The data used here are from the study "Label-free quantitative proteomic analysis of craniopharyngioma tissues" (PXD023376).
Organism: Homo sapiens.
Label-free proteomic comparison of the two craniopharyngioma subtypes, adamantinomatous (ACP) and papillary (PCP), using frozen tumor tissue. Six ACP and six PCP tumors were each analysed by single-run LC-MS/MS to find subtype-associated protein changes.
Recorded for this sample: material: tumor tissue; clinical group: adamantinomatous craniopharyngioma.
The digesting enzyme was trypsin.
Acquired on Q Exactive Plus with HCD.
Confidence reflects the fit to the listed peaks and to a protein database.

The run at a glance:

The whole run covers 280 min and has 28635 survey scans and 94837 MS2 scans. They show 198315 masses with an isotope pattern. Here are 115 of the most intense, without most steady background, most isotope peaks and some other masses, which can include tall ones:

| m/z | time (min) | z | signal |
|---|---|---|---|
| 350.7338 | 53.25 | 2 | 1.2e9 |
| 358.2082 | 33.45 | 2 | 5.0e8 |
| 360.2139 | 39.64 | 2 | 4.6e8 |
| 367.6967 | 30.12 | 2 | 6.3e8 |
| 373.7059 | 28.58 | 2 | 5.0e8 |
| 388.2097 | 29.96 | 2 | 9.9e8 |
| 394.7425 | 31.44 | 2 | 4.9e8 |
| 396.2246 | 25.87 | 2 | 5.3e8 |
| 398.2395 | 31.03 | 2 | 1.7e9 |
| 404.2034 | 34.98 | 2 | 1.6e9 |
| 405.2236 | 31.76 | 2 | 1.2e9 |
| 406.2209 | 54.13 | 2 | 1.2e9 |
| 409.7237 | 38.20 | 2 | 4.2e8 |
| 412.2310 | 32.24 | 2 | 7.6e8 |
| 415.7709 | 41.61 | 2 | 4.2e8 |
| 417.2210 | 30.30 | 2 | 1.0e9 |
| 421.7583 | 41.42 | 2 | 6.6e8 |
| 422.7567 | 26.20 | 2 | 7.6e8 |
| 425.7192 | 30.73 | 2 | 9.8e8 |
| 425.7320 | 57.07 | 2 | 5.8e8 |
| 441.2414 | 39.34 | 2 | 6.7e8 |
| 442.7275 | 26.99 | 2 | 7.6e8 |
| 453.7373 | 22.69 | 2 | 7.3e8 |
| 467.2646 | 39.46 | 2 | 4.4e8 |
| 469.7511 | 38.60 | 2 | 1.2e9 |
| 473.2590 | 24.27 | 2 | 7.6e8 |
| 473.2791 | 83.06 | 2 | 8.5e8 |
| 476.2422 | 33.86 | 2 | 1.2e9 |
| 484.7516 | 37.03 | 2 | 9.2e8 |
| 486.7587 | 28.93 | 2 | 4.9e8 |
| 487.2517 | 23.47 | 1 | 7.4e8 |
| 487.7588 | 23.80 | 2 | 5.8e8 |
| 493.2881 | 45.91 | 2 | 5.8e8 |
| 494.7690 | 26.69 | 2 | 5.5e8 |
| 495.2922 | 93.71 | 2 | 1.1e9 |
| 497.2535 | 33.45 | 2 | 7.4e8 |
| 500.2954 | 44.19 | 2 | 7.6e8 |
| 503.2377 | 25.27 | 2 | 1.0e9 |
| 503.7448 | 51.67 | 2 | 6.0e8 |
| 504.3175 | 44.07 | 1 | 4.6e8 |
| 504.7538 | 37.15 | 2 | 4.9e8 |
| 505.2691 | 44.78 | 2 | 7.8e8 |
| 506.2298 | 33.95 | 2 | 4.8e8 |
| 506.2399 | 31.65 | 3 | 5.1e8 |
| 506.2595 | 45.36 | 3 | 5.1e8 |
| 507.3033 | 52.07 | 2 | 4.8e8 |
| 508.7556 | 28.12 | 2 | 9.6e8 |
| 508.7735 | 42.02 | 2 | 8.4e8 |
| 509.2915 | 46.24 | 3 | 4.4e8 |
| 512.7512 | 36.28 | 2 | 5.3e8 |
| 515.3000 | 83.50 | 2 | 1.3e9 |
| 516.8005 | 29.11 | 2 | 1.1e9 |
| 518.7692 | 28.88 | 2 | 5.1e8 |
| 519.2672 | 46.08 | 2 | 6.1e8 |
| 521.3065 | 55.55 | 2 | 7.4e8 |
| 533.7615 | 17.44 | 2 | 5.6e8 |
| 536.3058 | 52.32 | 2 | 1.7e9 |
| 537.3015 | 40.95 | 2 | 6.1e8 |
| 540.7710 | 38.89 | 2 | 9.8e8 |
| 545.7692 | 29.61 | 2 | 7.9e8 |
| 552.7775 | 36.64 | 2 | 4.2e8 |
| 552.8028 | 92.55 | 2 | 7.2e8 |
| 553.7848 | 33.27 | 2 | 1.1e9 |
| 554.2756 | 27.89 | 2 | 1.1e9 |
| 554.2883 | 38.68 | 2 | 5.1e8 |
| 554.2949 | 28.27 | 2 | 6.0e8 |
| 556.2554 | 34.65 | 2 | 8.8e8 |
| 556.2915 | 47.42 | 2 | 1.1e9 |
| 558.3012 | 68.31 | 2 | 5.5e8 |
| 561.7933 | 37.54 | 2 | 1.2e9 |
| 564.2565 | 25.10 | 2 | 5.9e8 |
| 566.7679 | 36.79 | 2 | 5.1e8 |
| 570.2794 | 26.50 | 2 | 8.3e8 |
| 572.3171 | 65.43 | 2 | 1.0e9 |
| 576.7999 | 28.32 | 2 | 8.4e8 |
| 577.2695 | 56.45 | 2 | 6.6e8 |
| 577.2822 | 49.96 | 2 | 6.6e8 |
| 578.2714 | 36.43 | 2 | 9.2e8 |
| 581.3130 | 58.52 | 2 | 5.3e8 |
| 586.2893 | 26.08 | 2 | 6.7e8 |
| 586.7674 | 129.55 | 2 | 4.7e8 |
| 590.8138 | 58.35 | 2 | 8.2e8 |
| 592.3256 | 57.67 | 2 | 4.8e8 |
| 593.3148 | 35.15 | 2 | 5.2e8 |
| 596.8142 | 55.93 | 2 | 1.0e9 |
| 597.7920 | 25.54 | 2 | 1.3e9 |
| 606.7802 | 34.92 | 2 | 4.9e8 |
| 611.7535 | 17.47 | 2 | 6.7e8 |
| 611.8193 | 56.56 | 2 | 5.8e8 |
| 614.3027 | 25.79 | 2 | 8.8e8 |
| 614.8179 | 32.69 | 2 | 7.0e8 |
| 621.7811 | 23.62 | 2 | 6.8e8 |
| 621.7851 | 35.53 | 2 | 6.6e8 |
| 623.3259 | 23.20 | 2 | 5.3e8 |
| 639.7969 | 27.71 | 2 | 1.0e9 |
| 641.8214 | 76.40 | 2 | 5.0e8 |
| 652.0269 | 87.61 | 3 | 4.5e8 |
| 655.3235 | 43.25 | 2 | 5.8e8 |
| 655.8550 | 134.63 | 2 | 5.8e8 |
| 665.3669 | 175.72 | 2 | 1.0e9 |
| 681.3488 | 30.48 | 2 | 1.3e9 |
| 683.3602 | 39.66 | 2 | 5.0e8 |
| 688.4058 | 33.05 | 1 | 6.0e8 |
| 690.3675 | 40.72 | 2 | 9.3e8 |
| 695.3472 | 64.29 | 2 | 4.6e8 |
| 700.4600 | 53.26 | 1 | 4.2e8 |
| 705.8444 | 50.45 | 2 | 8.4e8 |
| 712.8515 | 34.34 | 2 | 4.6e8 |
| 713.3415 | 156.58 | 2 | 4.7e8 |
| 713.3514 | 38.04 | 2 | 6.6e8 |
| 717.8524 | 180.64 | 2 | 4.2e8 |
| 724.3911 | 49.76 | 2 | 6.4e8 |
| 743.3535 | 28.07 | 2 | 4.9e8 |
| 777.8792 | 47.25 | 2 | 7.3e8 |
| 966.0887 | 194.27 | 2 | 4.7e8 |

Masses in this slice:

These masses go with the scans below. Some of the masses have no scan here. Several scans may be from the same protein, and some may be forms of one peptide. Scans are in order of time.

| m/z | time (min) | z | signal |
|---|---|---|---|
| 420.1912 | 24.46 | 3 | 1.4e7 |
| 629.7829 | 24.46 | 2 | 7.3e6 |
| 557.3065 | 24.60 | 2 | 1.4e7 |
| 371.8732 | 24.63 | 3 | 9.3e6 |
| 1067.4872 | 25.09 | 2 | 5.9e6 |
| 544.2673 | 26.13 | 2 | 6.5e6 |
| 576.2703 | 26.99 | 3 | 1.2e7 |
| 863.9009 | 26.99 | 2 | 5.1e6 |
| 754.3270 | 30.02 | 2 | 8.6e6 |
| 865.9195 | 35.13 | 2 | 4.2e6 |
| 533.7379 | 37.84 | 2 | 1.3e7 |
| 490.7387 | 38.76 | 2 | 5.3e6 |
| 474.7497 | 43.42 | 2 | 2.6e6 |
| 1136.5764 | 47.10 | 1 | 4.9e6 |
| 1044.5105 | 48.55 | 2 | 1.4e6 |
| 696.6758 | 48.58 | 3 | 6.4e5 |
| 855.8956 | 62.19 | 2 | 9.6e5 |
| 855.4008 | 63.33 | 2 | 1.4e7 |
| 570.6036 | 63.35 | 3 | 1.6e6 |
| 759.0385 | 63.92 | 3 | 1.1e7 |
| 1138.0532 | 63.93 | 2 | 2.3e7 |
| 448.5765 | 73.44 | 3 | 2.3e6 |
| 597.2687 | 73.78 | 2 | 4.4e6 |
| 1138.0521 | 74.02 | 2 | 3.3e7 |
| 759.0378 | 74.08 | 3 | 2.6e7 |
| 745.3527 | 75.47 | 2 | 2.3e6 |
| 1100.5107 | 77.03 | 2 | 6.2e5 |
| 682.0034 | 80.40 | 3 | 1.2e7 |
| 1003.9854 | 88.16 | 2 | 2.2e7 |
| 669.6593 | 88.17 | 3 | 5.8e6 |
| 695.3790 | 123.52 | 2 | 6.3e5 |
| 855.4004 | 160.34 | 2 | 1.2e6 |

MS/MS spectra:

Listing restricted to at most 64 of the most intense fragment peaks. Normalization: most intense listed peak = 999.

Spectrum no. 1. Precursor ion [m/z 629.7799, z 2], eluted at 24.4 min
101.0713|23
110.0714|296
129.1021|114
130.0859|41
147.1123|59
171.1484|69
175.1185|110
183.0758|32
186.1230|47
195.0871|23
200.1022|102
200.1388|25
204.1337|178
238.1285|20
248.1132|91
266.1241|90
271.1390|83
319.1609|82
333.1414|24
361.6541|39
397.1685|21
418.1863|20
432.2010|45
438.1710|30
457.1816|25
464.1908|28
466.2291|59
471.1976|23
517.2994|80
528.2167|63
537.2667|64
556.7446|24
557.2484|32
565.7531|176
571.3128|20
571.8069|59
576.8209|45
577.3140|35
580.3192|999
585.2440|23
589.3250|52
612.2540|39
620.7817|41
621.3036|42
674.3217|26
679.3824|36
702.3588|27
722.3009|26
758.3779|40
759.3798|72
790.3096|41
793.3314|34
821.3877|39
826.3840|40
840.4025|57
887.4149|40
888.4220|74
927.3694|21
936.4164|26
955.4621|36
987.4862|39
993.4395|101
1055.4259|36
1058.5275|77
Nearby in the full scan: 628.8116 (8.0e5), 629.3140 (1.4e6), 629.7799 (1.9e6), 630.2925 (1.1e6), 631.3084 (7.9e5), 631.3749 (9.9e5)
Peak assignments: 147.1123 -> y1; 204.1337 -> y2; 319.1609 -> y3; 466.2291 -> y4; 537.2667 -> y5; 674.3217 -> y6; 821.3877 -> y7; 936.4164 -> y8; 993.4395 -> y9; 565.7531 -> y10^2; 266.1241 -> b3; 438.1710 -> b5; 585.2440 -> b6; 722.3009 -> b7; 361.6541 -> b7^2; 793.3314 -> b8; 397.1685 -> b8^2; 1055.4259 -> b10; 528.2167 -> b10^2; 129.1021 -> y1-H2O; 130.0859 -> y1-NH3; 186.1230 -> y2-H2O; 556.7446 -> y10-H2O^2; 557.2484 -> y10-NH3^2; 248.1132 -> b3-H2O; 101.0713 -> a2; 238.1285 -> a3; 620.7817 -> precursor-H2O^2; 457.1816 -> int. HGDF; 471.1976 -> int. DFHA; 110.0714 -> Imm-H
Putative peptide: GAHGDFHAFDGK
Confidence: 90%
Source protein: Macrophage metalloelastase (MMP12, P39900)

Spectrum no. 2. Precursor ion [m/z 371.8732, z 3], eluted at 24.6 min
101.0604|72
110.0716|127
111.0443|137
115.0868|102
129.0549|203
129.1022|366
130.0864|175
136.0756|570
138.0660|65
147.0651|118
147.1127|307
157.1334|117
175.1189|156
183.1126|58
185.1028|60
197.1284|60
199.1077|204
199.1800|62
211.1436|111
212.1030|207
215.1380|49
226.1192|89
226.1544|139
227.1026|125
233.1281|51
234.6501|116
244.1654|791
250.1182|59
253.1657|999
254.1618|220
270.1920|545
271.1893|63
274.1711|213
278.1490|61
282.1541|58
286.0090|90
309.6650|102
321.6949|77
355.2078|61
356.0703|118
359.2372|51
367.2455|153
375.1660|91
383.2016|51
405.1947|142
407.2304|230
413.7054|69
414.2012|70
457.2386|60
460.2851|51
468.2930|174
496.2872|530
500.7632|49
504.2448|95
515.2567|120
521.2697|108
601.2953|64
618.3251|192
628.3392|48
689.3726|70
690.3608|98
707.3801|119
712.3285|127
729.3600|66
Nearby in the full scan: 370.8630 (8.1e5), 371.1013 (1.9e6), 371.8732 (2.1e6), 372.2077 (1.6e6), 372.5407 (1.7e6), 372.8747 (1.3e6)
Peak assignments: 147.1127 -> y1; 244.1654 -> y2; 407.2304 -> y3; 521.2697 -> y4; 618.3251 -> y5; 309.6650 -> y5^2; 500.7632 -> y8^2; 270.1920 -> b2; 367.2455 -> b3; 496.2872 -> b4; 707.3801 -> b6; 129.1022 -> y1-H2O; 130.0864 -> y1-NH3; 226.1544 -> y2-H2O; 504.2448 -> y4-NH3; 601.2953 -> y5-NH3; 729.3600 -> y6-H2O; 413.7054 -> y7-H2O^2; 414.2012 -> y7-NH3^2; 253.1657 -> b2-NH3; 175.1189 -> b3-H2O^2; 689.3726 -> b6-H2O; 690.3608 -> b6-NH3; 468.2930 -> a4; 199.1077 -> int. PE-CO; 212.1030 -> int. PN; 227.1026 -> int. PE; 254.1618 -> int. RP; 375.1660 -> int. PNY; 383.2016 -> int. RPE; 136.0756 -> Imm-Y
Putative peptide: LRPEPNYPK
Confidence: 99%
Source protein: Macrophage metalloelastase (MMP12, P39900)

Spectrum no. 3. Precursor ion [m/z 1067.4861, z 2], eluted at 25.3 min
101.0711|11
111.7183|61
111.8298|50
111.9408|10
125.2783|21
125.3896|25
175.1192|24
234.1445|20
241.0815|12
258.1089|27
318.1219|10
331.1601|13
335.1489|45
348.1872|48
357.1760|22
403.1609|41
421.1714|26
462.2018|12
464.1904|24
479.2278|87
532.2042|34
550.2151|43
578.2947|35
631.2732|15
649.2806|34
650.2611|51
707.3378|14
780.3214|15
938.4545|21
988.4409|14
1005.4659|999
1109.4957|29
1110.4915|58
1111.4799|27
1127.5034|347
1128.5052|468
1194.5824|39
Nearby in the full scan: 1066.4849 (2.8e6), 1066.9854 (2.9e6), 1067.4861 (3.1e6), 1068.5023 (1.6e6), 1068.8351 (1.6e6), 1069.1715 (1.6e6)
Peak assignments: 234.1445 -> y2; 348.1872 -> y3; 479.2278 -> y4; 578.2947 -> y5; 707.3378 -> y6; 1127.5034 -> y9; 331.1601 -> y3-NH3; 462.2018 -> y4-NH3; 1109.4957 -> y9-H2O; 101.0711 -> a1; 357.1760 -> int. QEV; 403.1609 -> int. EYQ-H2O; 421.1714 -> int. EYQ; 550.2151 -> int. EYQE; 1110.4915 -> y9-H2O 13C; 1128.5052 -> y9 13C
Putative peptide: QDM[Oxidation]AC[Carbamidomethyl]LIREYQEVMNSK via the M+3 peak
Confidence: 85%
Next best: something unlisted (15%)
Source protein: Keratin, type II cuticular Hb6 (KRT86, O43790) (or a close relative)

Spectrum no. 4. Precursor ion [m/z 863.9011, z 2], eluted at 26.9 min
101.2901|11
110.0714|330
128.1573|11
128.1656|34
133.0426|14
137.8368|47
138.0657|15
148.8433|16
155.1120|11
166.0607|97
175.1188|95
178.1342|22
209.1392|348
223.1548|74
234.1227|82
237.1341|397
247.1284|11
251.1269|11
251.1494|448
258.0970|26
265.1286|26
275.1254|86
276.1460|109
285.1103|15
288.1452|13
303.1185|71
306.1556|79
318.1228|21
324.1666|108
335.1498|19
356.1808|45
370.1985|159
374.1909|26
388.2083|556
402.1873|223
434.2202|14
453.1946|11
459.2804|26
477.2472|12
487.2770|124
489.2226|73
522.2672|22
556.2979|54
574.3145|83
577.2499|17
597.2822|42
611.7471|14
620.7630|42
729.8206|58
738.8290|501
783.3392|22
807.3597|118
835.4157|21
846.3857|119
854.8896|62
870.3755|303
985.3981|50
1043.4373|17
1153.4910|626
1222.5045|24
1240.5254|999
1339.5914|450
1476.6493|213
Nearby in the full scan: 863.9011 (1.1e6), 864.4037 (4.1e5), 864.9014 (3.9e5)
Peak assignments: 175.1188 -> y1; 335.1498 -> y2; 434.2202 -> y3; 597.2822 -> y4; 783.3392 -> y6; 870.3755 -> y7; 985.3981 -> y8; 1153.4910 -> y10; 577.2499 -> y10^2; 1240.5254 -> y11; 620.7630 -> y11^2; 1339.5914 -> y12; 1476.6493 -> y13; 738.8290 -> y13^2; 807.3597 -> y14^2; 251.1494 -> b2; 388.2083 -> b3; 487.2770 -> b4; 574.3145 -> b5; 318.1228 -> y2-NH3; 1222.5045 -> y11-H2O; 729.8206 -> y13-H2O^2; 370.1985 -> b3-H2O; 556.2979 -> b5-H2O; 223.1548 -> a2; 459.2804 -> a4; 854.8896 -> precursor-H2O^2; 209.1392 -> int. HV-CO; 237.1341 -> int. HV; 247.1284 -> int. HH-CO; 275.1254 -> int. HH; 306.1556 -> int. HVS-H2O; 324.1666 -> int. HVS; 374.1909 -> int. HHV; 110.0714 -> Imm-H; 133.0426 -> Imm-C(cam)
Putative peptide: LHHVSPADSGEYVC[Carbamidomethyl]R
Confidence: 99%
Source protein: Basement membrane-specific heparan sulfate proteoglycan core protein (HSPG2, P98160)

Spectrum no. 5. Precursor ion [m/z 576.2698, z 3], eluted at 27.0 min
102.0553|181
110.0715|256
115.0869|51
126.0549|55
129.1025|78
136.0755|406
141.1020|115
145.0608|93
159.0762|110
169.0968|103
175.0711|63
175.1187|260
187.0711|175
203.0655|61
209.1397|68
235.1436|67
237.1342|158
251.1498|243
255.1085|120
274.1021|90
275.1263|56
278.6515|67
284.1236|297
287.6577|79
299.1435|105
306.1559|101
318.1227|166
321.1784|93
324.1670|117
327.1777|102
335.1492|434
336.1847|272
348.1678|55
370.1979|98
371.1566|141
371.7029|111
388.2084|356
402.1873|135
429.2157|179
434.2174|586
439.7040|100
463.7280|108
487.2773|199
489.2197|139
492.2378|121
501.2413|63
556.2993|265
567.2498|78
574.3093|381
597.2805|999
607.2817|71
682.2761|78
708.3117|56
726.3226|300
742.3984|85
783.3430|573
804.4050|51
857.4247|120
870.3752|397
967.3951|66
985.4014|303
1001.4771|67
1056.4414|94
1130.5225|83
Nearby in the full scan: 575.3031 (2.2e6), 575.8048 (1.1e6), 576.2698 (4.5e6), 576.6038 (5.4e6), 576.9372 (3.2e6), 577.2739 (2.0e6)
The same neutral mass as scan 4, at another charge and at about the same time. Shared peaks include that scan's b5, y1, y2, y3, y4, y6, y7 and y8.
Peak assignments: 175.1187 -> y1; 335.1492 -> y2; 434.2174 -> y3; 597.2805 -> y4; 299.1435 -> y4^2; 726.3226 -> y5; 783.3430 -> y6; 870.3752 -> y7; 985.4014 -> y8; 1056.4414 -> y9; 251.1498 -> b2; 388.2084 -> b3; 487.2773 -> b4; 574.3093 -> b5; 287.6577 -> b5^2; 336.1847 -> b6^2; 742.3984 -> b7; 371.7029 -> b7^2; 857.4247 -> b8; 429.2157 -> b8^2; 1001.4771 -> b10; 501.2413 -> b10^2; 1130.5225 -> b11; 318.1227 -> y2-NH3; 708.3117 -> y5-H2O; 967.3951 -> y8-H2O; 370.1979 -> b3-H2O; 556.2993 -> b5-H2O; 278.6515 -> b5-H2O^2; 327.1777 -> b6-H2O^2; 463.7280 -> b9-H2O^2; 492.2378 -> b10-H2O^2; 141.1020 -> int. PA-CO; 145.0608 -> int. SG; 159.0762 -> int. AD-CO; 169.0968 -> int. PA; 175.0711 -> int. DS-CO; 187.0711 -> int. AD; 203.0655 -> int. DS; 209.1397 -> int. HV-CO; 237.1342 -> int. HV; 274.1021 -> int. ADS; 275.1263 -> int. HH; 284.1236 -> int. PAD; 306.1559 -> int. HVS-H2O; 324.1670 -> int. HVS; 371.1566 -> int. SPAD; 102.0553 -> Imm-E; 110.0715 -> Imm-H; 136.0755 -> Imm-Y
Putative peptide: LHHVSPADSGEYVC[Carbamidomethyl]R
Confidence: 99%
Source protein: Basement membrane-specific heparan sulfate proteoglycan core protein (HSPG2, P98160)

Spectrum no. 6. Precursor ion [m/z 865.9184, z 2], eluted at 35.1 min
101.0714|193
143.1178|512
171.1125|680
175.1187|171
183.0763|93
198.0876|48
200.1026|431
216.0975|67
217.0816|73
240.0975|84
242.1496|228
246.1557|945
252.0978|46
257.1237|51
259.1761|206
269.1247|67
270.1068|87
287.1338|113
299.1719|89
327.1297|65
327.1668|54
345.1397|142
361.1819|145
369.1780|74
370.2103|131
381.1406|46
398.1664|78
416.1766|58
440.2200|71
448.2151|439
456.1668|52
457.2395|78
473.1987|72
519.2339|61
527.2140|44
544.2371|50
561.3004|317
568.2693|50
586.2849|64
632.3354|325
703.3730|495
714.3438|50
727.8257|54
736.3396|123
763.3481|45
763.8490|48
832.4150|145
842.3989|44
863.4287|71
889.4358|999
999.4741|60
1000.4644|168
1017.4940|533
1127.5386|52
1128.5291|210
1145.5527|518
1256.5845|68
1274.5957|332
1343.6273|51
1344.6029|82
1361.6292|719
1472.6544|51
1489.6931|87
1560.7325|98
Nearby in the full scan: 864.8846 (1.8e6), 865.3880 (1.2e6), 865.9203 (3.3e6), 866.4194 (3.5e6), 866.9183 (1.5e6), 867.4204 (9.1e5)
Peak assignments: 175.1187 -> y1; 246.1557 -> y2; 361.1819 -> y3; 448.2151 -> y4; 561.3004 -> y5; 632.3354 -> y6; 703.3730 -> y7; 832.4150 -> y8; 889.4358 -> y9; 1017.4940 -> y10; 1145.5527 -> y11; 1274.5957 -> y12; 1361.6292 -> y13; 1489.6931 -> y14; 1560.7325 -> y15; 171.1125 -> b2; 242.1496 -> b3; 370.2103 -> b4; 457.2395 -> b5; 586.2849 -> b6; 714.3438 -> b7; 842.3989 -> b8; 1000.4644 -> y10-NH3; 1127.5386 -> y11-H2O; 1128.5291 -> y11-NH3; 1256.5845 -> y12-H2O; 1343.6273 -> y13-H2O; 1344.6029 -> y13-NH3; 1472.6544 -> y14-NH3; 736.3396 -> y14-H2O^2; 568.2693 -> b6-H2O; 143.1178 -> a2; 198.0876 -> int. QS-H2O; 200.1026 -> int. AQ; 216.0975 -> int. QS; 217.0816 -> int. SE; 257.1237 -> int. QQ; 269.1247 -> int. AQS-H2O; 287.1338 -> int. AQS; 299.1719 -> int. VAQ; 327.1297 -> int. QSE-H2O; 345.1397 -> int. QSE; 416.1766 -> int. AQSE; 473.1987 -> int. QSEQ; 101.0714 -> Imm-Q
Putative peptide: AVAQSEQQGEAALSDAR
Confidence: 99%
Source protein: Keratin, type II cuticular Hb6 (KRT86, O43790) (or a close relative)

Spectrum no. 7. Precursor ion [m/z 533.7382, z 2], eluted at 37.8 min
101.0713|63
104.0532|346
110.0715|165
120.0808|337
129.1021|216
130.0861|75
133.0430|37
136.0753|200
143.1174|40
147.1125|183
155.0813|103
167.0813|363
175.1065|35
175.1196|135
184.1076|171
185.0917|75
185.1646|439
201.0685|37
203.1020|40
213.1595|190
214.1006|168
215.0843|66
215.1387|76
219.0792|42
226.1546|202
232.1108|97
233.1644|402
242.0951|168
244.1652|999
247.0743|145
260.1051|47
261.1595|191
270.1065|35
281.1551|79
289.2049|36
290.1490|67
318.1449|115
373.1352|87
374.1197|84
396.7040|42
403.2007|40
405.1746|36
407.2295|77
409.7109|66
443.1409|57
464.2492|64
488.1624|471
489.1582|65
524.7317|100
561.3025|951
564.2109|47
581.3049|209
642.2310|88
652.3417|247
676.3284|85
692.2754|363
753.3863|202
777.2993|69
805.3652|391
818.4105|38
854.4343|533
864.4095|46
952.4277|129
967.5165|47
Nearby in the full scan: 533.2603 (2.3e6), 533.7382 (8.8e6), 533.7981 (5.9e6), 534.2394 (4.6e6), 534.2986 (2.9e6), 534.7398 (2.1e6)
Peak assignments: 147.1125 -> y1; 244.1652 -> y2; 407.2295 -> y3; 464.2492 -> y4; 561.3025 -> y5; 281.1551 -> y5^2; 676.3284 -> y6; 260.1051 -> b2; 129.1021 -> y1-H2O; 130.0861 -> y1-NH3; 226.1546 -> y2-H2O; 242.0951 -> b2-H2O; 373.1352 -> b3-H2O; 374.1197 -> b3-NH3; 488.1624 -> b4-H2O; 642.2310 -> b6-H2O; 101.0713 -> a1; 232.1108 -> a2; 524.7317 -> precursor-H2O^2; 270.1065 -> int. DPG; 318.1449 -> int. PGY; 104.0532 -> Imm-M; 136.0753 -> Imm-Y
Putative peptide: QMMDPGYPK
Confidence: 99%
Source protein: Macrophage metalloelastase (MMP12, P39900)
Likely also present: VLTTAGSYVR, charge 2, m/z 533.80; its peaks: 175.1196 -> y1; 213.1595 -> b2; 581.3049 -> y5; 652.3417 -> y6; 753.3863 -> y7; 854.4343 -> y8; 967.5165 -> y9

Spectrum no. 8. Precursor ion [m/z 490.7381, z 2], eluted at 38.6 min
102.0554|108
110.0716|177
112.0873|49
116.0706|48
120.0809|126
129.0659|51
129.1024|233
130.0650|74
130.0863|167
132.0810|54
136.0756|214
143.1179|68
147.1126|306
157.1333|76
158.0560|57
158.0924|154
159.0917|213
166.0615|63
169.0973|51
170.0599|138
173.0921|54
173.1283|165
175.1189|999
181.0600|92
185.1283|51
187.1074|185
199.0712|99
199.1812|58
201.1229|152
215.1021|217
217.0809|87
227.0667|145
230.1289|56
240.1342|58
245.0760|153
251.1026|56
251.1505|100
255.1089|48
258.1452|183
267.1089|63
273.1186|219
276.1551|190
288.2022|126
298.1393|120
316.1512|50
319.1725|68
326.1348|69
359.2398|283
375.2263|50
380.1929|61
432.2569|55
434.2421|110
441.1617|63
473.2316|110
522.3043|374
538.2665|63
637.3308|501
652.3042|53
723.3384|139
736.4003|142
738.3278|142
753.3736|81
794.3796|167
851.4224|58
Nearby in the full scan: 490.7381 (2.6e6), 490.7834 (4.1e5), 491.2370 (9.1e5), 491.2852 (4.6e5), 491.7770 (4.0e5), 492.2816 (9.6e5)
Peak assignments: 175.1189 -> y1; 288.2022 -> y2; 359.2398 -> y3; 522.3043 -> y4; 637.3308 -> y5; 319.1725 -> y5^2; 736.4003 -> y6; 851.4224 -> y7; 245.0760 -> b2; 158.0924 -> y1-NH3; 227.0667 -> b2-H2O; 326.1348 -> b3-H2O; 441.1617 -> b4-H2O; 102.0554 -> a1; 217.0809 -> a2; 316.1512 -> a3; 157.1333 -> int. AI-CO; 185.1283 -> int. AI; 187.1074 -> int. DV-CO; 215.1021 -> int. DV; 112.0873 -> Imm-R-NH3; 136.0756 -> Imm-Y
Putative peptide: EDVDYAIR
Confidence: 99%
Source protein: Macrophage metalloelastase (MMP12, P39900)

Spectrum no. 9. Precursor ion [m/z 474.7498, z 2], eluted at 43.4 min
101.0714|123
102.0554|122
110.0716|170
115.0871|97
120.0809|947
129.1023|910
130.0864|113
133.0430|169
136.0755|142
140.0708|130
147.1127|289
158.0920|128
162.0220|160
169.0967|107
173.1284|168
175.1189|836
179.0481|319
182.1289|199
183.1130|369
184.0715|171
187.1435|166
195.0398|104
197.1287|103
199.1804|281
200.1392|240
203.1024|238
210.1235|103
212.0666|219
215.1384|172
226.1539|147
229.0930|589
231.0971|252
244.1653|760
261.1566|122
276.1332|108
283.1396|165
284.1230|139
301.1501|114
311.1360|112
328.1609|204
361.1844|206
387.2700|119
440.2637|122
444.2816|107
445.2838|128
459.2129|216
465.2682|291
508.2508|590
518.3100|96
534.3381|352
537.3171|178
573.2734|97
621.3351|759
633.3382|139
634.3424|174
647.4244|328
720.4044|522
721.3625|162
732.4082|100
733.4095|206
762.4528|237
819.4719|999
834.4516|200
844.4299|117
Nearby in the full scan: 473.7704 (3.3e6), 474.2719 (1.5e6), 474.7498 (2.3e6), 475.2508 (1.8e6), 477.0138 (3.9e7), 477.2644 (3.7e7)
Peak assignments: 175.1189 -> y1; 361.1844 -> y3; 508.2508 -> y4; 621.3351 -> y5; 720.4044 -> y6; 834.4516 -> y7; 229.0930 -> b2; 328.1609 -> b3; 158.0920 -> y1-NH3; 212.0666 -> b2-NH3; 311.1360 -> b3-NH3; 102.0554 -> Imm-E; 120.0809 -> Imm-F
Putative peptide: NNVLFGER
Confidence: 99%
Source protein: Macrophage metalloelastase (MMP12, P39900)

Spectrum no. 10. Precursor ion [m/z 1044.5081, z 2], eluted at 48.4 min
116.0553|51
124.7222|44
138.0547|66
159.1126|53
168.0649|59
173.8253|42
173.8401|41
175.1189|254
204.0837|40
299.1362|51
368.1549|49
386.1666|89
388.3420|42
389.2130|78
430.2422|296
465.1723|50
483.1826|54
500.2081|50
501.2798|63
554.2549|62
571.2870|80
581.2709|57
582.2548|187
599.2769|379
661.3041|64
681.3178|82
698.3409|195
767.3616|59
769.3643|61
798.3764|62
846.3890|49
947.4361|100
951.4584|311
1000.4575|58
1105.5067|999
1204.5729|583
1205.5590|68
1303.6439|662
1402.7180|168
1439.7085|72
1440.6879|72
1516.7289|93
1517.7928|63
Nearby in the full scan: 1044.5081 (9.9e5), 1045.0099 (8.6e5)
Peak assignments: 175.1189 -> y1; 430.2422 -> y4; 501.2798 -> y5; 661.3041 -> y6; 846.3890 -> y8; 947.4361 -> y9; 1105.5067 -> y11; 1204.5729 -> y12; 1303.6439 -> y13; 1402.7180 -> y14; 951.4584 -> y19^2; 554.2549 -> b6-H2O; 767.3616 -> b8-H2O; 159.1126 -> a2; 299.1362 -> int. PSN; 386.1666 -> int. PSNS; 500.2081 -> int. PSNSN; 599.2769 -> int. PSNSNV
Putative peptide: SVPSNSNVVVGTTNAC[Carbamidomethyl]APSAR
Confidence: 98%
Source protein: Keratin, type II cuticular Hb6 (KRT86, O43790) (or a close relative)

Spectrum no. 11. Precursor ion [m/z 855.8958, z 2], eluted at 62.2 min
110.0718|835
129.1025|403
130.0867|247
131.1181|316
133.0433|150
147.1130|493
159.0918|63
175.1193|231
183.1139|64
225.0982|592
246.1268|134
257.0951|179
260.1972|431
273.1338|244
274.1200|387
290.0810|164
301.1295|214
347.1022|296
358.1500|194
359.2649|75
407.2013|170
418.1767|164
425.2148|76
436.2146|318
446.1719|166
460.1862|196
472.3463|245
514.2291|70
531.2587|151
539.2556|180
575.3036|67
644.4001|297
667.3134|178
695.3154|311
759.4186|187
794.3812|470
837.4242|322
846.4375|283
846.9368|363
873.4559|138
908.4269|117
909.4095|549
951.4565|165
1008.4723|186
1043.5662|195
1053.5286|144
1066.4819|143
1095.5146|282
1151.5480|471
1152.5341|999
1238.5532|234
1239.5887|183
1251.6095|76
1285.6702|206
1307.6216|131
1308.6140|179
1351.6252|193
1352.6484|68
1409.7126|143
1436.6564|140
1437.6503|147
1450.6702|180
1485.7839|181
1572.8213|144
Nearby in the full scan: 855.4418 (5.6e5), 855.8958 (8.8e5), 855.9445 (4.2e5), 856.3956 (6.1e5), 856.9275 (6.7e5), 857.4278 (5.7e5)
Peak assignments: 175.1193 -> y1; 436.2146 -> y4; 695.3154 -> y6; 794.3812 -> y7; 909.4095 -> y8; 1008.4723 -> y9; 1095.5146 -> y10; 1152.5341 -> y11; 1251.6095 -> y12; 1308.6140 -> y13; 1437.6503 -> y14; 274.1200 -> b2; 460.1862 -> b4; 539.2556 -> y10-H2O^2; 246.1268 -> a2; 347.1022 -> int. C[Carbamidomethyl]EG; 446.1719 -> int. C[Carbamidomethyl]EGV; 133.0433 -> Imm-C(cam)
Putative peptide: LC[Carbamidomethyl]EGVGSVN[Deamidated]VC[Carbamidomethyl]VSSSR
Confidence: 99%
Source protein: Keratin, type II cuticular Hb6 (KRT86, O43790) (or a close relative)

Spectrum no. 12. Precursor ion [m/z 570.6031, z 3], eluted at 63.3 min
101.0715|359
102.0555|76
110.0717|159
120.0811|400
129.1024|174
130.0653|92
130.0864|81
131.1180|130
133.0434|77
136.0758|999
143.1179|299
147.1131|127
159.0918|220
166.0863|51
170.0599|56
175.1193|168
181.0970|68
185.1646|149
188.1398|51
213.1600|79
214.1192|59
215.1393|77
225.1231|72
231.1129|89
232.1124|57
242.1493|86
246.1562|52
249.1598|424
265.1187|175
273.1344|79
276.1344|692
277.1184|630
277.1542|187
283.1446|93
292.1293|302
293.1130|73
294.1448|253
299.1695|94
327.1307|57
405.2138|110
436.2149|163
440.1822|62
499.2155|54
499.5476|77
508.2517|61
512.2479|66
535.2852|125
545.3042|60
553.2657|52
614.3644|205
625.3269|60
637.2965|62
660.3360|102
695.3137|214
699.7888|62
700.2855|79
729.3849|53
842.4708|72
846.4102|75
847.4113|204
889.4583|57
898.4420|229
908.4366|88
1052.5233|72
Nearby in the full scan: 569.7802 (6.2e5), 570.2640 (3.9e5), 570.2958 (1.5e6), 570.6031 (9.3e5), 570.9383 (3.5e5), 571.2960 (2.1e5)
Against scan 11, the neutral mass is about 0.99 Da lighter. The peaks in common include scan 11's y1, y4 and y6. Shifted by that mass: that scan's y8 to 908.4366.
Peak assignments: 175.1193 -> y1; 436.2149 -> y4; 535.2852 -> y5; 695.3137 -> y6; 908.4366 -> y8; 102.0555 -> Imm-E; 133.0434 -> Imm-C(cam)
Putative peptide: LC[Carbamidomethyl]EGVGSVNVC[Carbamidomethyl]VSSSR
Confidence: 90%
Source protein: Keratin, type II cuticular Hb6 (KRT86, O43790) (or a close relative)

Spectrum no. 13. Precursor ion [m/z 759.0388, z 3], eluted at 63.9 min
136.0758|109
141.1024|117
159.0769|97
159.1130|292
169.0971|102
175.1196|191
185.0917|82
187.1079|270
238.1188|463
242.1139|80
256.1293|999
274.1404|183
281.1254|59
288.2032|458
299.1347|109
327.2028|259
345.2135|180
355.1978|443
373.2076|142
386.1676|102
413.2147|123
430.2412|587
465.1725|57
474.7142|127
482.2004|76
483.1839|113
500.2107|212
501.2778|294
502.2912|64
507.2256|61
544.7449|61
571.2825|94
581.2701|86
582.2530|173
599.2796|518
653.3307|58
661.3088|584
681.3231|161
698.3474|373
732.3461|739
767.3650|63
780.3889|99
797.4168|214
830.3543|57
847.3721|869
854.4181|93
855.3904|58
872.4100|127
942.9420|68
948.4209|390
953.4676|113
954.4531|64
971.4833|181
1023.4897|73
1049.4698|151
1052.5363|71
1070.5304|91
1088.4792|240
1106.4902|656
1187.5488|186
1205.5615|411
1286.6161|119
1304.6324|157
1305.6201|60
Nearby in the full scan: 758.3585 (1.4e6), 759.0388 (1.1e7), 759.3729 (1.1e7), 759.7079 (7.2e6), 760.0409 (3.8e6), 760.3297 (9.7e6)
Against scan 10, the neutral mass is about 187.09 Da heavier. Recurring here: that scan's y1, y4, y5 and y6.
Peak assignments: 175.1196 -> y1; 430.2412 -> y4; 501.2778 -> y5; 661.3088 -> y6; 732.3461 -> y7; 847.3721 -> y8; 948.4209 -> y9; 474.7142 -> y9^2; 1049.4698 -> y10; 1106.4902 -> y11; 1205.5615 -> y12; 1304.6324 -> y13; 187.1079 -> b2; 274.1404 -> b3; 373.2076 -> b4; 872.4100 -> b9; 971.4833 -> b10; 413.2147 -> y4-NH3; 830.3543 -> y8-NH3; 1088.4792 -> y11-H2O; 544.7449 -> y11-H2O^2; 1187.5488 -> y12-H2O; 1286.6161 -> y13-H2O; 942.9420 -> y19-H2O^2; 169.0971 -> b2-H2O; 256.1293 -> b3-H2O; 355.1978 -> b4-H2O; 653.3307 -> b7-H2O; 855.3904 -> b9-NH3; 953.4676 -> b10-H2O; 954.4531 -> b10-NH3; 1052.5363 -> b11-H2O; 159.1130 -> a2; 345.2135 -> a4; 159.0769 -> int. GT; 185.0917 -> int. PS; 281.1254 -> int. PSN-H2O; 299.1347 -> int. PSN; 386.1676 -> int. PSNS; 500.2107 -> int. PSNSN; 599.2796 -> int. PSNSNV
Putative peptide: VSSVPSNSNVVVGTTN[Deamidated]AC[Carbamidomethyl]APSAR
Confidence: 99%
Source protein: Keratin, type II cuticular Hb6 (KRT86, O43790) (or a close relative)

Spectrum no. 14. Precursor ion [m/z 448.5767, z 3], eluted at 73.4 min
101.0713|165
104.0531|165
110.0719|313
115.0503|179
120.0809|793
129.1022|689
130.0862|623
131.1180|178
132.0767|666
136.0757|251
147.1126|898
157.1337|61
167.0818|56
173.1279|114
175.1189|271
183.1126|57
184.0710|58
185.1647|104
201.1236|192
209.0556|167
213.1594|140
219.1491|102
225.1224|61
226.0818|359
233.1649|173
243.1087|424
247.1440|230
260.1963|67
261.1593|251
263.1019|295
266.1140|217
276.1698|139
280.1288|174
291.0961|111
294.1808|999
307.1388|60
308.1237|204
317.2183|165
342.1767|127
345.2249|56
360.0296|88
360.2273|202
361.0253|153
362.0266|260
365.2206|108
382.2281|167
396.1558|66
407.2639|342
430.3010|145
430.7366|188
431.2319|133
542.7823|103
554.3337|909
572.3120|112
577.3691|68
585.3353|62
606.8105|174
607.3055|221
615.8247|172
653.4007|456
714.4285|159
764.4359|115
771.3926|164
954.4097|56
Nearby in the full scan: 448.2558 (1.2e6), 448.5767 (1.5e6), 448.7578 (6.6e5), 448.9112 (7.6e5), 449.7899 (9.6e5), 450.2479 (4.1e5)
Peak assignments: 147.1126 -> y1; 260.1963 -> y2; 317.2183 -> y3; 430.3010 -> y4; 577.3691 -> y5; 714.4285 -> y6; 129.1022 -> y1-H2O; 130.0862 -> y1-NH3; 542.7823 -> y9-H2O^2; 606.8105 -> y10-H2O^2; 607.3055 -> y10-NH3^2; 225.1224 -> b2-NH3; 101.0713 -> Imm-Q; 104.0531 -> Imm-M; 110.0719 -> Imm-H; 120.0809 -> Imm-F
Putative peptide: IQEMQHFLGLK
Confidence: 99%
Source protein: Macrophage metalloelastase (MMP12, P39900)
Likely also present: NQVFLFK, charge 2, m/z 448.26; its peaks: 243.1087 -> b2; 294.1808 -> y2; 342.1767 -> b3; 407.2639 -> y3; 554.3337 -> y4; 653.4007 -> y5

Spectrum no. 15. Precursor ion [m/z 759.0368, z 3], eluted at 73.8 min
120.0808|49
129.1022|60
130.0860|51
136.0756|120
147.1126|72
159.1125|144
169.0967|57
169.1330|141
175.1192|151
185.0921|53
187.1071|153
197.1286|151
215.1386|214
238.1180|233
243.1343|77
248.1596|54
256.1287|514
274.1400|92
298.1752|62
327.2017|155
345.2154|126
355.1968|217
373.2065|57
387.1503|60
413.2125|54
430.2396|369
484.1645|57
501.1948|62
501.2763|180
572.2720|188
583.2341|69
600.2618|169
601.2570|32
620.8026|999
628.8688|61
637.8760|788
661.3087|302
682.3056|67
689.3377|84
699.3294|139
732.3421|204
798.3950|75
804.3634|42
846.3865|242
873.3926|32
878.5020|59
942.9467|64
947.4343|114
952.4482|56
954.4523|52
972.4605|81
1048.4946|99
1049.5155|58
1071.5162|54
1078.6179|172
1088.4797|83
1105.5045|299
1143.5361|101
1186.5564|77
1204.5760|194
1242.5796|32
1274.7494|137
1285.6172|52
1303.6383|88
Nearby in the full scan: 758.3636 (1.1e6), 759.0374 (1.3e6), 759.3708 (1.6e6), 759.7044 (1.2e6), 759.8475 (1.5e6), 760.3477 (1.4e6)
The same precursor as scan 13, but 10 min later. A modification may sit on another residue here, which would move the fragments between the two sites. The peaks in common include scan 13's b2, b3, b4, y1, y4, y5, y6 and y7.
Peak assignments: 175.1192 -> y1; 430.2396 -> y4; 501.2763 -> y5; 661.3087 -> y6; 732.3421 -> y7; 846.3865 -> y8; 947.4343 -> y9; 1105.5045 -> y11; 1204.5760 -> y12; 1303.6383 -> y13; 187.1071 -> b2; 274.1400 -> b3; 373.2065 -> b4; 873.3926 -> b9; 972.4605 -> b10; 413.2125 -> y4-NH3; 1088.4797 -> y11-NH3; 1186.5564 -> y12-H2O; 1285.6172 -> y13-H2O; 942.9467 -> y19-H2O^2; 169.0967 -> b2-H2O; 256.1287 -> b3-H2O; 355.1968 -> b4-H2O; 954.4523 -> b10-H2O; 159.1125 -> a2; 345.2154 -> a4; 169.1330 -> int. VP-CO; 185.0921 -> int. PS; 197.1286 -> int. VP; 501.1948 -> int. PSNSN[Deamidated]; 600.2618 -> int. PSNSN[Deamidated]V
Putative peptide: VSSVPSNSN[Deamidated]VVVGTTNAC[Carbamidomethyl]APSAR
Confidence: 55%
Next best: VSSVPSN[Deamidated]SNVVVGTTNAC[Carbamidomethyl]APSAR (40%)
Too few site-determining ions to place the modification firmly.
Source protein: Keratin, type II cuticular Hb6 (KRT86, O43790) (or a close relative)

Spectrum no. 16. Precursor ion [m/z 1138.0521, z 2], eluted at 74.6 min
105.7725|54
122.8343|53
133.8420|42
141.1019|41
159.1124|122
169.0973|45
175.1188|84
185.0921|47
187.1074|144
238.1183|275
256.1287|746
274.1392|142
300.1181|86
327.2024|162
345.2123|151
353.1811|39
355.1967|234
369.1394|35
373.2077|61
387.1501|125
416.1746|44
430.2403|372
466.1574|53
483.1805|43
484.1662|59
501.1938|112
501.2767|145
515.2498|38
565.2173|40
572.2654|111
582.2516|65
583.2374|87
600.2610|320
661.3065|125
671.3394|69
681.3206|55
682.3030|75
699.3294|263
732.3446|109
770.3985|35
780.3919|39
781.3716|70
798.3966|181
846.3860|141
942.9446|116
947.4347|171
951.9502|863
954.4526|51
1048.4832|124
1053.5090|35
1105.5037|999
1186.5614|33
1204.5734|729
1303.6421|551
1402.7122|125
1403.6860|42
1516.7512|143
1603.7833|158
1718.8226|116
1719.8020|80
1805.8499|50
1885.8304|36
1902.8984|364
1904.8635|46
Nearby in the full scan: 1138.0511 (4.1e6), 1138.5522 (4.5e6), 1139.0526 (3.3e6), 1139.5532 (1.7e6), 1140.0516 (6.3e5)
The same neutral mass as scan 13, at another charge, but 11 min later. A modification may sit on another residue here, which would move the fragments between the two sites. Shared peaks include that scan's b2, b3, b4, y1, y4, y5, y6 and y7.
Peak assignments: 175.1188 -> y1; 430.2403 -> y4; 501.2767 -> y5; 661.3065 -> y6; 732.3446 -> y7; 846.3860 -> y8; 947.4347 -> y9; 1048.4832 -> y10; 1105.5037 -> y11; 1204.5734 -> y12; 1303.6421 -> y13; 1402.7122 -> y14; 1516.7512 -> y15; 1603.7833 -> y16; 1718.8226 -> y17; 1805.8499 -> y18; 1902.8984 -> y19; 951.9502 -> y19^2; 187.1074 -> b2; 274.1392 -> b3; 373.2077 -> b4; 1186.5614 -> y12-H2O; 942.9446 -> y19-H2O^2; 169.0973 -> b2-H2O; 256.1287 -> b3-H2O; 355.1967 -> b4-H2O; 954.4526 -> b10-H2O; 159.1124 -> a2; 345.2123 -> a4; 185.0921 -> int. PS; 300.1181 -> int. PSN[Deamidated]; 387.1501 -> int. PSN[Deamidated]S; 416.1746 -> int. N[Deamidated]SNV; 501.1938 -> int. PSN[Deamidated]SN; 600.2610 -> int. PSN[Deamidated]SNV
Putative peptide: VSSVPSN[Deamidated]SNVVVGTTNAC[Carbamidomethyl]APSAR
Confidence: 98%
Source protein: Keratin, type II cuticular Hb6 (KRT86, O43790) (or a close relative)

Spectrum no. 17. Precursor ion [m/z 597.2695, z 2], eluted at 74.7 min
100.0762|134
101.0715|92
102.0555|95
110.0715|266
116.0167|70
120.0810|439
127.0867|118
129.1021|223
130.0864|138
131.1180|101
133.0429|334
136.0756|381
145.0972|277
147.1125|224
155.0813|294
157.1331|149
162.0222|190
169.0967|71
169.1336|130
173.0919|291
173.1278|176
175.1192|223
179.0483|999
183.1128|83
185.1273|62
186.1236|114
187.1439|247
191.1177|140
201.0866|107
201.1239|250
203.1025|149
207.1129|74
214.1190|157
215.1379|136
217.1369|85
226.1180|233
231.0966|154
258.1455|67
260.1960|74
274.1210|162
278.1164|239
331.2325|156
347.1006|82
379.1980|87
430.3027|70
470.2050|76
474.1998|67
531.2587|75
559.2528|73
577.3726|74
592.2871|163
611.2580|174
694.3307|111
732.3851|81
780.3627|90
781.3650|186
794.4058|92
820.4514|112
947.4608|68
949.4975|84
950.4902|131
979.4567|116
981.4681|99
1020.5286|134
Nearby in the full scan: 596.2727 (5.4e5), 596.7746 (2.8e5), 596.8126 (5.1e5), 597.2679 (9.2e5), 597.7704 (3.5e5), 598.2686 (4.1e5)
Peak assignments: 179.0483 -> y1; 278.1164 -> y2; 274.1210 -> b2; 559.2528 -> b5; 474.1998 -> y4-NH3; 531.2587 -> a5; 102.0555 -> Imm-E; 133.0429 -> Imm-C(cam)
Putative peptide: LC[Carbamidomethyl]EGVGSVNVC[Carbamidomethyl]
Confidence: 75%
Next best: something unlisted (25%)
Source protein: Keratin, type II cuticular Hb6 (KRT86, O43790) (or a close relative), if the peptide is right

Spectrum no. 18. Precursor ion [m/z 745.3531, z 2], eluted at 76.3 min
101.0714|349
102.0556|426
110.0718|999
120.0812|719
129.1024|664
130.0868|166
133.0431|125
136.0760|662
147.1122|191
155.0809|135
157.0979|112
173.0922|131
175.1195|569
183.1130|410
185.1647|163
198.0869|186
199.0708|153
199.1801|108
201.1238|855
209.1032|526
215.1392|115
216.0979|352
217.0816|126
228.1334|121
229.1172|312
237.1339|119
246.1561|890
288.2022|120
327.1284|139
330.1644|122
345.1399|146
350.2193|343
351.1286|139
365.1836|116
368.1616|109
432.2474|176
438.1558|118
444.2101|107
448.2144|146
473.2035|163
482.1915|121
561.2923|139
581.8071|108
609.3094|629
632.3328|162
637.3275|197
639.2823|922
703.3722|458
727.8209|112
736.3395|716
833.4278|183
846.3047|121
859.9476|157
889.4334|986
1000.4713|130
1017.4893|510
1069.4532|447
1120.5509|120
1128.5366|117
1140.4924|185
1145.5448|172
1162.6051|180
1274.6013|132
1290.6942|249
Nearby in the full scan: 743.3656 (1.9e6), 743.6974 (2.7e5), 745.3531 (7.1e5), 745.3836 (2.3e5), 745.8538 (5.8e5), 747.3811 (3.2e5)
Relative to scan 6, the neutral mass is about 241.13 Da lighter. Recurring here: that scan's y4, y5, y6, y7, y9, y10, y11 and y12. Shifted by that mass: scan 6's b7 to 473.2035 (b4 here).
Peak assignments: 175.1195 -> y1; 246.1561 -> y2; 448.2144 -> y4; 561.2923 -> y5; 632.3328 -> y6; 703.3722 -> y7; 889.4334 -> y9; 1017.4893 -> y10; 1145.5448 -> y11; 1274.6013 -> y12; 216.0979 -> b2; 345.1399 -> b3; 473.2035 -> b4; 1000.4713 -> y10-NH3; 1128.5366 -> y11-NH3; 198.0869 -> b2-H2O; 199.0708 -> b2-NH3; 327.1284 -> b3-H2O; 101.0714 -> a1; 736.3395 -> precursor-H2O^2; 102.0556 -> Imm-E
Putative peptide: QSEQQGEAALSDAR
Confidence: 90%
Source protein: Keratin, type II cuticular Hb6 (KRT86, O43790) (or a close relative)

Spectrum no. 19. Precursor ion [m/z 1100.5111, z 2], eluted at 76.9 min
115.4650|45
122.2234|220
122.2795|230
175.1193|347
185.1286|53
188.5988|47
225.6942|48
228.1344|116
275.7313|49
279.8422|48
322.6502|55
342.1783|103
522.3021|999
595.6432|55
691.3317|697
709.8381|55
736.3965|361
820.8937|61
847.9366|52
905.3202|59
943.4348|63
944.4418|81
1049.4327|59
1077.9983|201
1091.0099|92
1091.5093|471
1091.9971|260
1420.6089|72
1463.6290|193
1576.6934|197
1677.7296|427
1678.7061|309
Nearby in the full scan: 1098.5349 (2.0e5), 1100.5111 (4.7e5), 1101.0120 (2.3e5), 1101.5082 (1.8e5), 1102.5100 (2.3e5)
Peak assignments: 175.1193 -> y1; 522.3021 -> y4; 736.3965 -> y6; 691.3317 -> y11^2; 228.1344 -> b2; 342.1783 -> b3; 1463.6290 -> b12; 1677.7296 -> b14; 1576.6934 -> y13-NH3; 1091.0099 -> precursor-H2O^2; 1091.5093 -> precursor-NH3^2; 185.1286 -> int. AI
Putative peptide: INNYTPDMNREDVDYAIR via the M+1 peak
Confidence: 90%
Source protein: Macrophage metalloelastase (MMP12, P39900)

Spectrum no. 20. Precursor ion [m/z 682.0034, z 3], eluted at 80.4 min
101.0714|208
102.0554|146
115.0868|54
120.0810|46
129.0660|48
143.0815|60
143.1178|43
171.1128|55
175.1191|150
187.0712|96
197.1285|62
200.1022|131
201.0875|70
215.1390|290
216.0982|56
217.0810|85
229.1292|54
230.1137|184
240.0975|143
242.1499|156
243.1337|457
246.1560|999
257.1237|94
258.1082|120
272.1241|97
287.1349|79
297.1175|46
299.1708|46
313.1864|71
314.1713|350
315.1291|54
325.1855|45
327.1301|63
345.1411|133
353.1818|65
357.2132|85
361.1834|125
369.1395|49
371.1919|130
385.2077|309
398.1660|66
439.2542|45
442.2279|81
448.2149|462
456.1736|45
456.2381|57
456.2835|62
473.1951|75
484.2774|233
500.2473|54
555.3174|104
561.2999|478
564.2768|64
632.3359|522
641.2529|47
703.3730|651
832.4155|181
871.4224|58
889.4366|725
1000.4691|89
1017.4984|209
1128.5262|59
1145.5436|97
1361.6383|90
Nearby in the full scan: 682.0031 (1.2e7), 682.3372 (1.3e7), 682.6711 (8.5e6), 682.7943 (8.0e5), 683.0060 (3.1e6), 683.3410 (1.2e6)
Relative to scan 6, the neutral mass is about 313.17 Da heavier. Shared peaks include that scan's y4, y5, y6, y7, y8, y9, y10 and y13. Moved by the same mass: that scan's b2 to 484.2774 (b5 here), b3 to 555.3174 (b6 here).
Peak assignments: 175.1191 -> y1; 246.1560 -> y2; 361.1834 -> y3; 448.2149 -> y4; 561.2999 -> y5; 632.3359 -> y6; 703.3730 -> y7; 832.4155 -> y8; 889.4366 -> y9; 1017.4984 -> y10; 1361.6383 -> y13; 243.1337 -> b2; 314.1713 -> b3; 385.2077 -> b4; 484.2774 -> b5; 555.3174 -> b6; 229.1292 -> y2-NH3; 216.0982 -> y4-NH3^2; 871.4224 -> y9-H2O; 1000.4691 -> y10-NH3; 500.2473 -> y10-H2O^2; 1128.5262 -> y11-NH3; 564.2768 -> y11-H2O^2; 215.1390 -> a2; 357.2132 -> a4; 456.2835 -> a5; 115.0868 -> int. AA-CO; 143.0815 -> int. AA; 143.1178 -> int. AV-CO; 171.1128 -> int. AV; 187.0712 -> int. GE; 200.1022 -> int. AQ; 201.0875 -> int. EA; 217.0810 -> int. SE; 230.1137 -> int. EQ-CO; 240.0975 -> int. EQ-H2O; 242.1499 -> int. AAV; 257.1237 -> int. QQ; 258.1082 -> int. EQ; 272.1241 -> int. EAA; 287.1349 -> int. AQS; 297.1175 -> int. QGE-H2O; 299.1708 -> int. VAQ; 313.1864 -> int. AAVA; 315.1291 -> int. QGE; 327.1301 -> int. QSE-H2O; 345.1411 -> int. QSE; 371.1919 -> int. EAAV; 101.0714 -> Imm-Q; 102.0554 -> Imm-E
Putative peptide: LEAAVAQSEQQGEAALSDAR
Confidence: 99%
Source protein: Keratin, type II cuticular Hb6 (KRT86, O43790) (or a close relative)

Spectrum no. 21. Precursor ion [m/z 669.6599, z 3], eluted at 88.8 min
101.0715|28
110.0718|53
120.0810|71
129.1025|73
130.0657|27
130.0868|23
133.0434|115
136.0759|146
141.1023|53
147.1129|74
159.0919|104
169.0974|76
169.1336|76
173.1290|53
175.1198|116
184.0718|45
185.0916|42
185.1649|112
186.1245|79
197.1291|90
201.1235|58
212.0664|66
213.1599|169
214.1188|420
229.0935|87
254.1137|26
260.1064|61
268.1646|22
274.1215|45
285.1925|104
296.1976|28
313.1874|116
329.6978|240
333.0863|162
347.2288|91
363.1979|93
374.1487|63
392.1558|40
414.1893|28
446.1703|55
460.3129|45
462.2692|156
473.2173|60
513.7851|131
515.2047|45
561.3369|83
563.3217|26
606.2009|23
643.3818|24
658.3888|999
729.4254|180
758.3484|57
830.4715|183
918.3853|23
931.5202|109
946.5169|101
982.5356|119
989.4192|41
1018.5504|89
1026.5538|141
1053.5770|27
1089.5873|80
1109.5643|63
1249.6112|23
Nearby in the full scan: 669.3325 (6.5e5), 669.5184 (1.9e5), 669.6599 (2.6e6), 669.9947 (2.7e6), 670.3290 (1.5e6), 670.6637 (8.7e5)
Peak assignments: 175.1198 -> y1; 363.1979 -> y3; 462.2692 -> y4; 561.3369 -> y5; 658.3888 -> y6; 329.6978 -> y6^2; 729.4254 -> y7; 830.4715 -> y8; 931.5202 -> y9; 1018.5504 -> y10; 1089.5873 -> y11; 1249.6112 -> y12; 214.1188 -> b3; 313.1874 -> b4; 473.2173 -> b5; 758.3484 -> b8; 918.3853 -> b9; 989.4192 -> b10; 186.1245 -> a3; 285.1925 -> a4; 141.1023 -> int. AP-CO; 169.0974 -> int. AP; 169.1336 -> int. PV-CO; 197.1291 -> int. PV; 260.1064 -> int. VC[Carbamidomethyl]; 268.1646 -> int. APV; 274.1215 -> int. LC[Carbamidomethyl]; 296.1976 -> int. PVV; 333.0863 -> int. C[Carbamidomethyl]GD; 446.1703 -> int. C[Carbamidomethyl]GDL; 133.0434 -> Imm-C(cam)
Putative peptide: GGVVC[Carbamidomethyl]GDLC[Carbamidomethyl]ASTTAPVVSTR
Confidence: 99%
Source protein: Keratin, type II cuticular Hb6 (KRT86, O43790) (or a close relative)

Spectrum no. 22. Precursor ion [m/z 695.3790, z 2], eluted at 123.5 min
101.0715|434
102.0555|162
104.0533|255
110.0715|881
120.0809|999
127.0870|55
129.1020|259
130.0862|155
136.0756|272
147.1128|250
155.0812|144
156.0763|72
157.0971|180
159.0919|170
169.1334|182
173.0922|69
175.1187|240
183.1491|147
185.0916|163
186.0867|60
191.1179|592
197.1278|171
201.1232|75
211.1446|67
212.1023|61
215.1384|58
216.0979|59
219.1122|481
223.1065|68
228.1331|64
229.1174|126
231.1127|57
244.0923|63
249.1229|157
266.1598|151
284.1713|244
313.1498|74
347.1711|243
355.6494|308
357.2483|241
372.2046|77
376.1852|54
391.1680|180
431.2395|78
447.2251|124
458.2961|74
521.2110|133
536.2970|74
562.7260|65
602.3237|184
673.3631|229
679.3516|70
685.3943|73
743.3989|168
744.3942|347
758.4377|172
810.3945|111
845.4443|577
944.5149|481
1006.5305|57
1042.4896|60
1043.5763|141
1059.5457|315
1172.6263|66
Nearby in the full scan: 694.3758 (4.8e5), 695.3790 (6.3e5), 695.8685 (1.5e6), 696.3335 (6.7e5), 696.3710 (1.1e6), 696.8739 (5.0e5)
Peak assignments: 147.1128 -> y1; 357.2483 -> y3; 458.2961 -> y4; 758.4377 -> y7; 944.5149 -> y8; 1043.5763 -> y9; 219.1122 -> b2; 347.1711 -> b3; 129.1020 -> y1-H2O; 130.0862 -> y1-NH3; 191.1179 -> a2; 101.0715 -> Imm-Q; 120.0809 -> Imm-F; 159.0919 -> Imm-W
Putative peptide: AFQVWSNVTPLK
Confidence: 99%
Source protein: Macrophage metalloelastase (MMP12, P39900)
Likely also present: AFIDVTAAAENIR, charge 2, m/z 695.87; its peaks: 175.1187 -> y1; 447.2251 -> b4; 602.3237 -> y5; 673.3631 -> y6; 744.3942 -> y7; 845.4443 -> y8; 1059.5457 -> y10; 1172.6263 -> y11

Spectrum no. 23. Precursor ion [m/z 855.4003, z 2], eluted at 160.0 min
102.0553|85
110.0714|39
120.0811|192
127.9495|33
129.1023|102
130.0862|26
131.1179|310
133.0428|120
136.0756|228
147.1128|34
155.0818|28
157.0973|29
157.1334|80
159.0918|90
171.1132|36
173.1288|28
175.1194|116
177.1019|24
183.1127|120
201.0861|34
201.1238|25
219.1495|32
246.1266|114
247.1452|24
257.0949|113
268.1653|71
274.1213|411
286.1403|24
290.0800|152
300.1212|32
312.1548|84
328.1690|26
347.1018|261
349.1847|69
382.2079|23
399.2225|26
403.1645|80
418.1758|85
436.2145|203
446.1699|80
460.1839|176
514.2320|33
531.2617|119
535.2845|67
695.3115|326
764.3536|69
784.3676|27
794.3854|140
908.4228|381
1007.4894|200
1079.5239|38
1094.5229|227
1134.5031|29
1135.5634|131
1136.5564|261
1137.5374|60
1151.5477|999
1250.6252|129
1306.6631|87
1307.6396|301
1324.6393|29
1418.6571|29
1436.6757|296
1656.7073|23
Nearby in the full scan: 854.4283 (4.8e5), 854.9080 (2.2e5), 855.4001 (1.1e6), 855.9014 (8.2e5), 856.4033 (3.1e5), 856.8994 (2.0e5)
Same neutral mass as scan 12, in a different charge state, but 97 min later. Shared peaks include scan 12's y1, y4, y5, y6 and y8.
Peak assignments: 175.1194 -> y1; 349.1847 -> y3; 436.2145 -> y4; 535.2845 -> y5; 695.3115 -> y6; 794.3854 -> y7; 908.4228 -> y8; 1007.4894 -> y9; 1094.5229 -> y10; 1151.5477 -> y11; 1250.6252 -> y12; 1307.6396 -> y13; 1436.6757 -> y14; 274.1213 -> b2; 403.1645 -> b3; 460.1839 -> b4; 1134.5031 -> y11-NH3; 1418.6571 -> y14-H2O; 784.3676 -> b8-H2O; 246.1266 -> a2; 129.1023 -> int. GV-CO; 157.0973 -> int. GV; 286.1403 -> int. EGV; 290.0800 -> int. C[Carbamidomethyl]E; 347.1018 -> int. C[Carbamidomethyl]EG; 446.1699 -> int. C[Carbamidomethyl]EGV; 102.0553 -> Imm-E; 133.0428 -> Imm-C(cam)
Putative peptide: LC[Carbamidomethyl]EGVGSVNVC[Carbamidomethyl]VSSSR
Confidence: 99%
Source protein: Keratin, type II cuticular Hb6 (KRT86, O43790) (or a close relative)

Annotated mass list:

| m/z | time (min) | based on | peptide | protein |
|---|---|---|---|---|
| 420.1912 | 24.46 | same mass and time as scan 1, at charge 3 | GAHGDFHAFDGK | MMP12 |
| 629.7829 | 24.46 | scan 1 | GAHGDFHAFDGK | MMP12 |
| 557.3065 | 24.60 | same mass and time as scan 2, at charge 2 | LRPEPNYPK | MMP12 |
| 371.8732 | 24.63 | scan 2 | LRPEPNYPK | MMP12 |
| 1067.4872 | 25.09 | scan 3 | QDM[Oxidation]AC[Carbamidomethyl]LIREYQEVMNSK via the M+3 peak | KRT86 (or a close relative) |
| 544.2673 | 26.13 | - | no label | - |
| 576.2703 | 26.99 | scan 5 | LHHVSPADSGEYVC[Carbamidomethyl]R | HSPG2 |
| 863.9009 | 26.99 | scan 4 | LHHVSPADSGEYVC[Carbamidomethyl]R | HSPG2 |
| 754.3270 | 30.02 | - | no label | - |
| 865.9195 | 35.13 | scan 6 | AVAQSEQQGEAALSDAR | KRT86 (or a close relative) |
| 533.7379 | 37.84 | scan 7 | QMMDPGYPK | MMP12 |
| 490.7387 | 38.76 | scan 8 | EDVDYAIR | MMP12 |
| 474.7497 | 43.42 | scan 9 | NNVLFGER | MMP12 |
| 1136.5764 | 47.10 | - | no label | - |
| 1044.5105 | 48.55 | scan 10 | SVPSNSNVVVGTTNAC[Carbamidomethyl]APSAR | KRT86 (or a close relative) |
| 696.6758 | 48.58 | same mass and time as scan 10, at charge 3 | SVPSNSNVVVGTTNAC[Carbamidomethyl]APSAR | KRT86 (or a close relative) |
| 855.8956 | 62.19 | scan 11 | LC[Carbamidomethyl]EGVGSVN[Deamidated]VC[Carbamidomethyl]VSSSR | KRT86 (or a close relative) |
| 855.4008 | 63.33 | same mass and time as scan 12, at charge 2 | LC[Carbamidomethyl]EGVGSVNVC[Carbamidomethyl]VSSSR | KRT86 (or a close relative) |
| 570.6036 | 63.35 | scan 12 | LC[Carbamidomethyl]EGVGSVNVC[Carbamidomethyl]VSSSR | KRT86 (or a close relative) |
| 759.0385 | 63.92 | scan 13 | VSSVPSNSNVVVGTTN[Deamidated]AC[Carbamidomethyl]APSAR | KRT86 (or a close relative) |
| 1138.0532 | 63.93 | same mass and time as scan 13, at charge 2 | VSSVPSNSNVVVGTTN[Deamidated]AC[Carbamidomethyl]APSAR | KRT86 (or a close relative) |
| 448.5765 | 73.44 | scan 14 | IQEMQHFLGLK | MMP12 |
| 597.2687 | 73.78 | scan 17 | LC[Carbamidomethyl]EGVGSVNVC[Carbamidomethyl] (uncertain) | KRT86 (or a close relative), if the peptide is right |
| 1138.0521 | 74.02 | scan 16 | VSSVPSN[Deamidated]SNVVVGTTNAC[Carbamidomethyl]APSAR | KRT86 (or a close relative) |
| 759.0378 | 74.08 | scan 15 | VSSVPSNSN[Deamidated]VVVGTTNAC[Carbamidomethyl]APSAR (site uncertain) | KRT86 (or a close relative) |
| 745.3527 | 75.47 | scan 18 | QSEQQGEAALSDAR | KRT86 (or a close relative) |
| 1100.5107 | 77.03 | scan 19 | INNYTPDMNREDVDYAIR via the M+1 peak | MMP12 |
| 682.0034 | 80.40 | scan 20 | LEAAVAQSEQQGEAALSDAR | KRT86 (or a close relative) |
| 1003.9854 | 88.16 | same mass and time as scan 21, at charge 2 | GGVVC[Carbamidomethyl]GDLC[Carbamidomethyl]ASTTAPVVSTR | KRT86 (or a close relative) |
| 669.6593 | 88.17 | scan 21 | GGVVC[Carbamidomethyl]GDLC[Carbamidomethyl]ASTTAPVVSTR | KRT86 (or a close relative) |
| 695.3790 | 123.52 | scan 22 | AFQVWSNVTPLK | MMP12 |
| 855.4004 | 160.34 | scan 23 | LC[Carbamidomethyl]EGVGSVNVC[Carbamidomethyl]VSSSR | KRT86 (or a close relative) |

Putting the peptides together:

- Scans 1, 2, 7, 8, 9, 14, 19 and 22: 8 peptides of Macrophage metalloelastase (MMP12, P39900). These scans cover residues 28-35, 64-74, 118-135, 137-148, 166-177, 358-366 and 408-416 of its 470 residues.
- Scans 3, 6, 10, 11, 12, 13, 15, 16, 18, 20, 21 and 23: 8 peptides of Keratin, type II cuticular Hb6 (KRT86, O43790). These scans cover residues 346-365, 380-396 and 417-475 of its 486 residues. 5 of the peptides could also come from a close relative. Scan 17 may belong here too.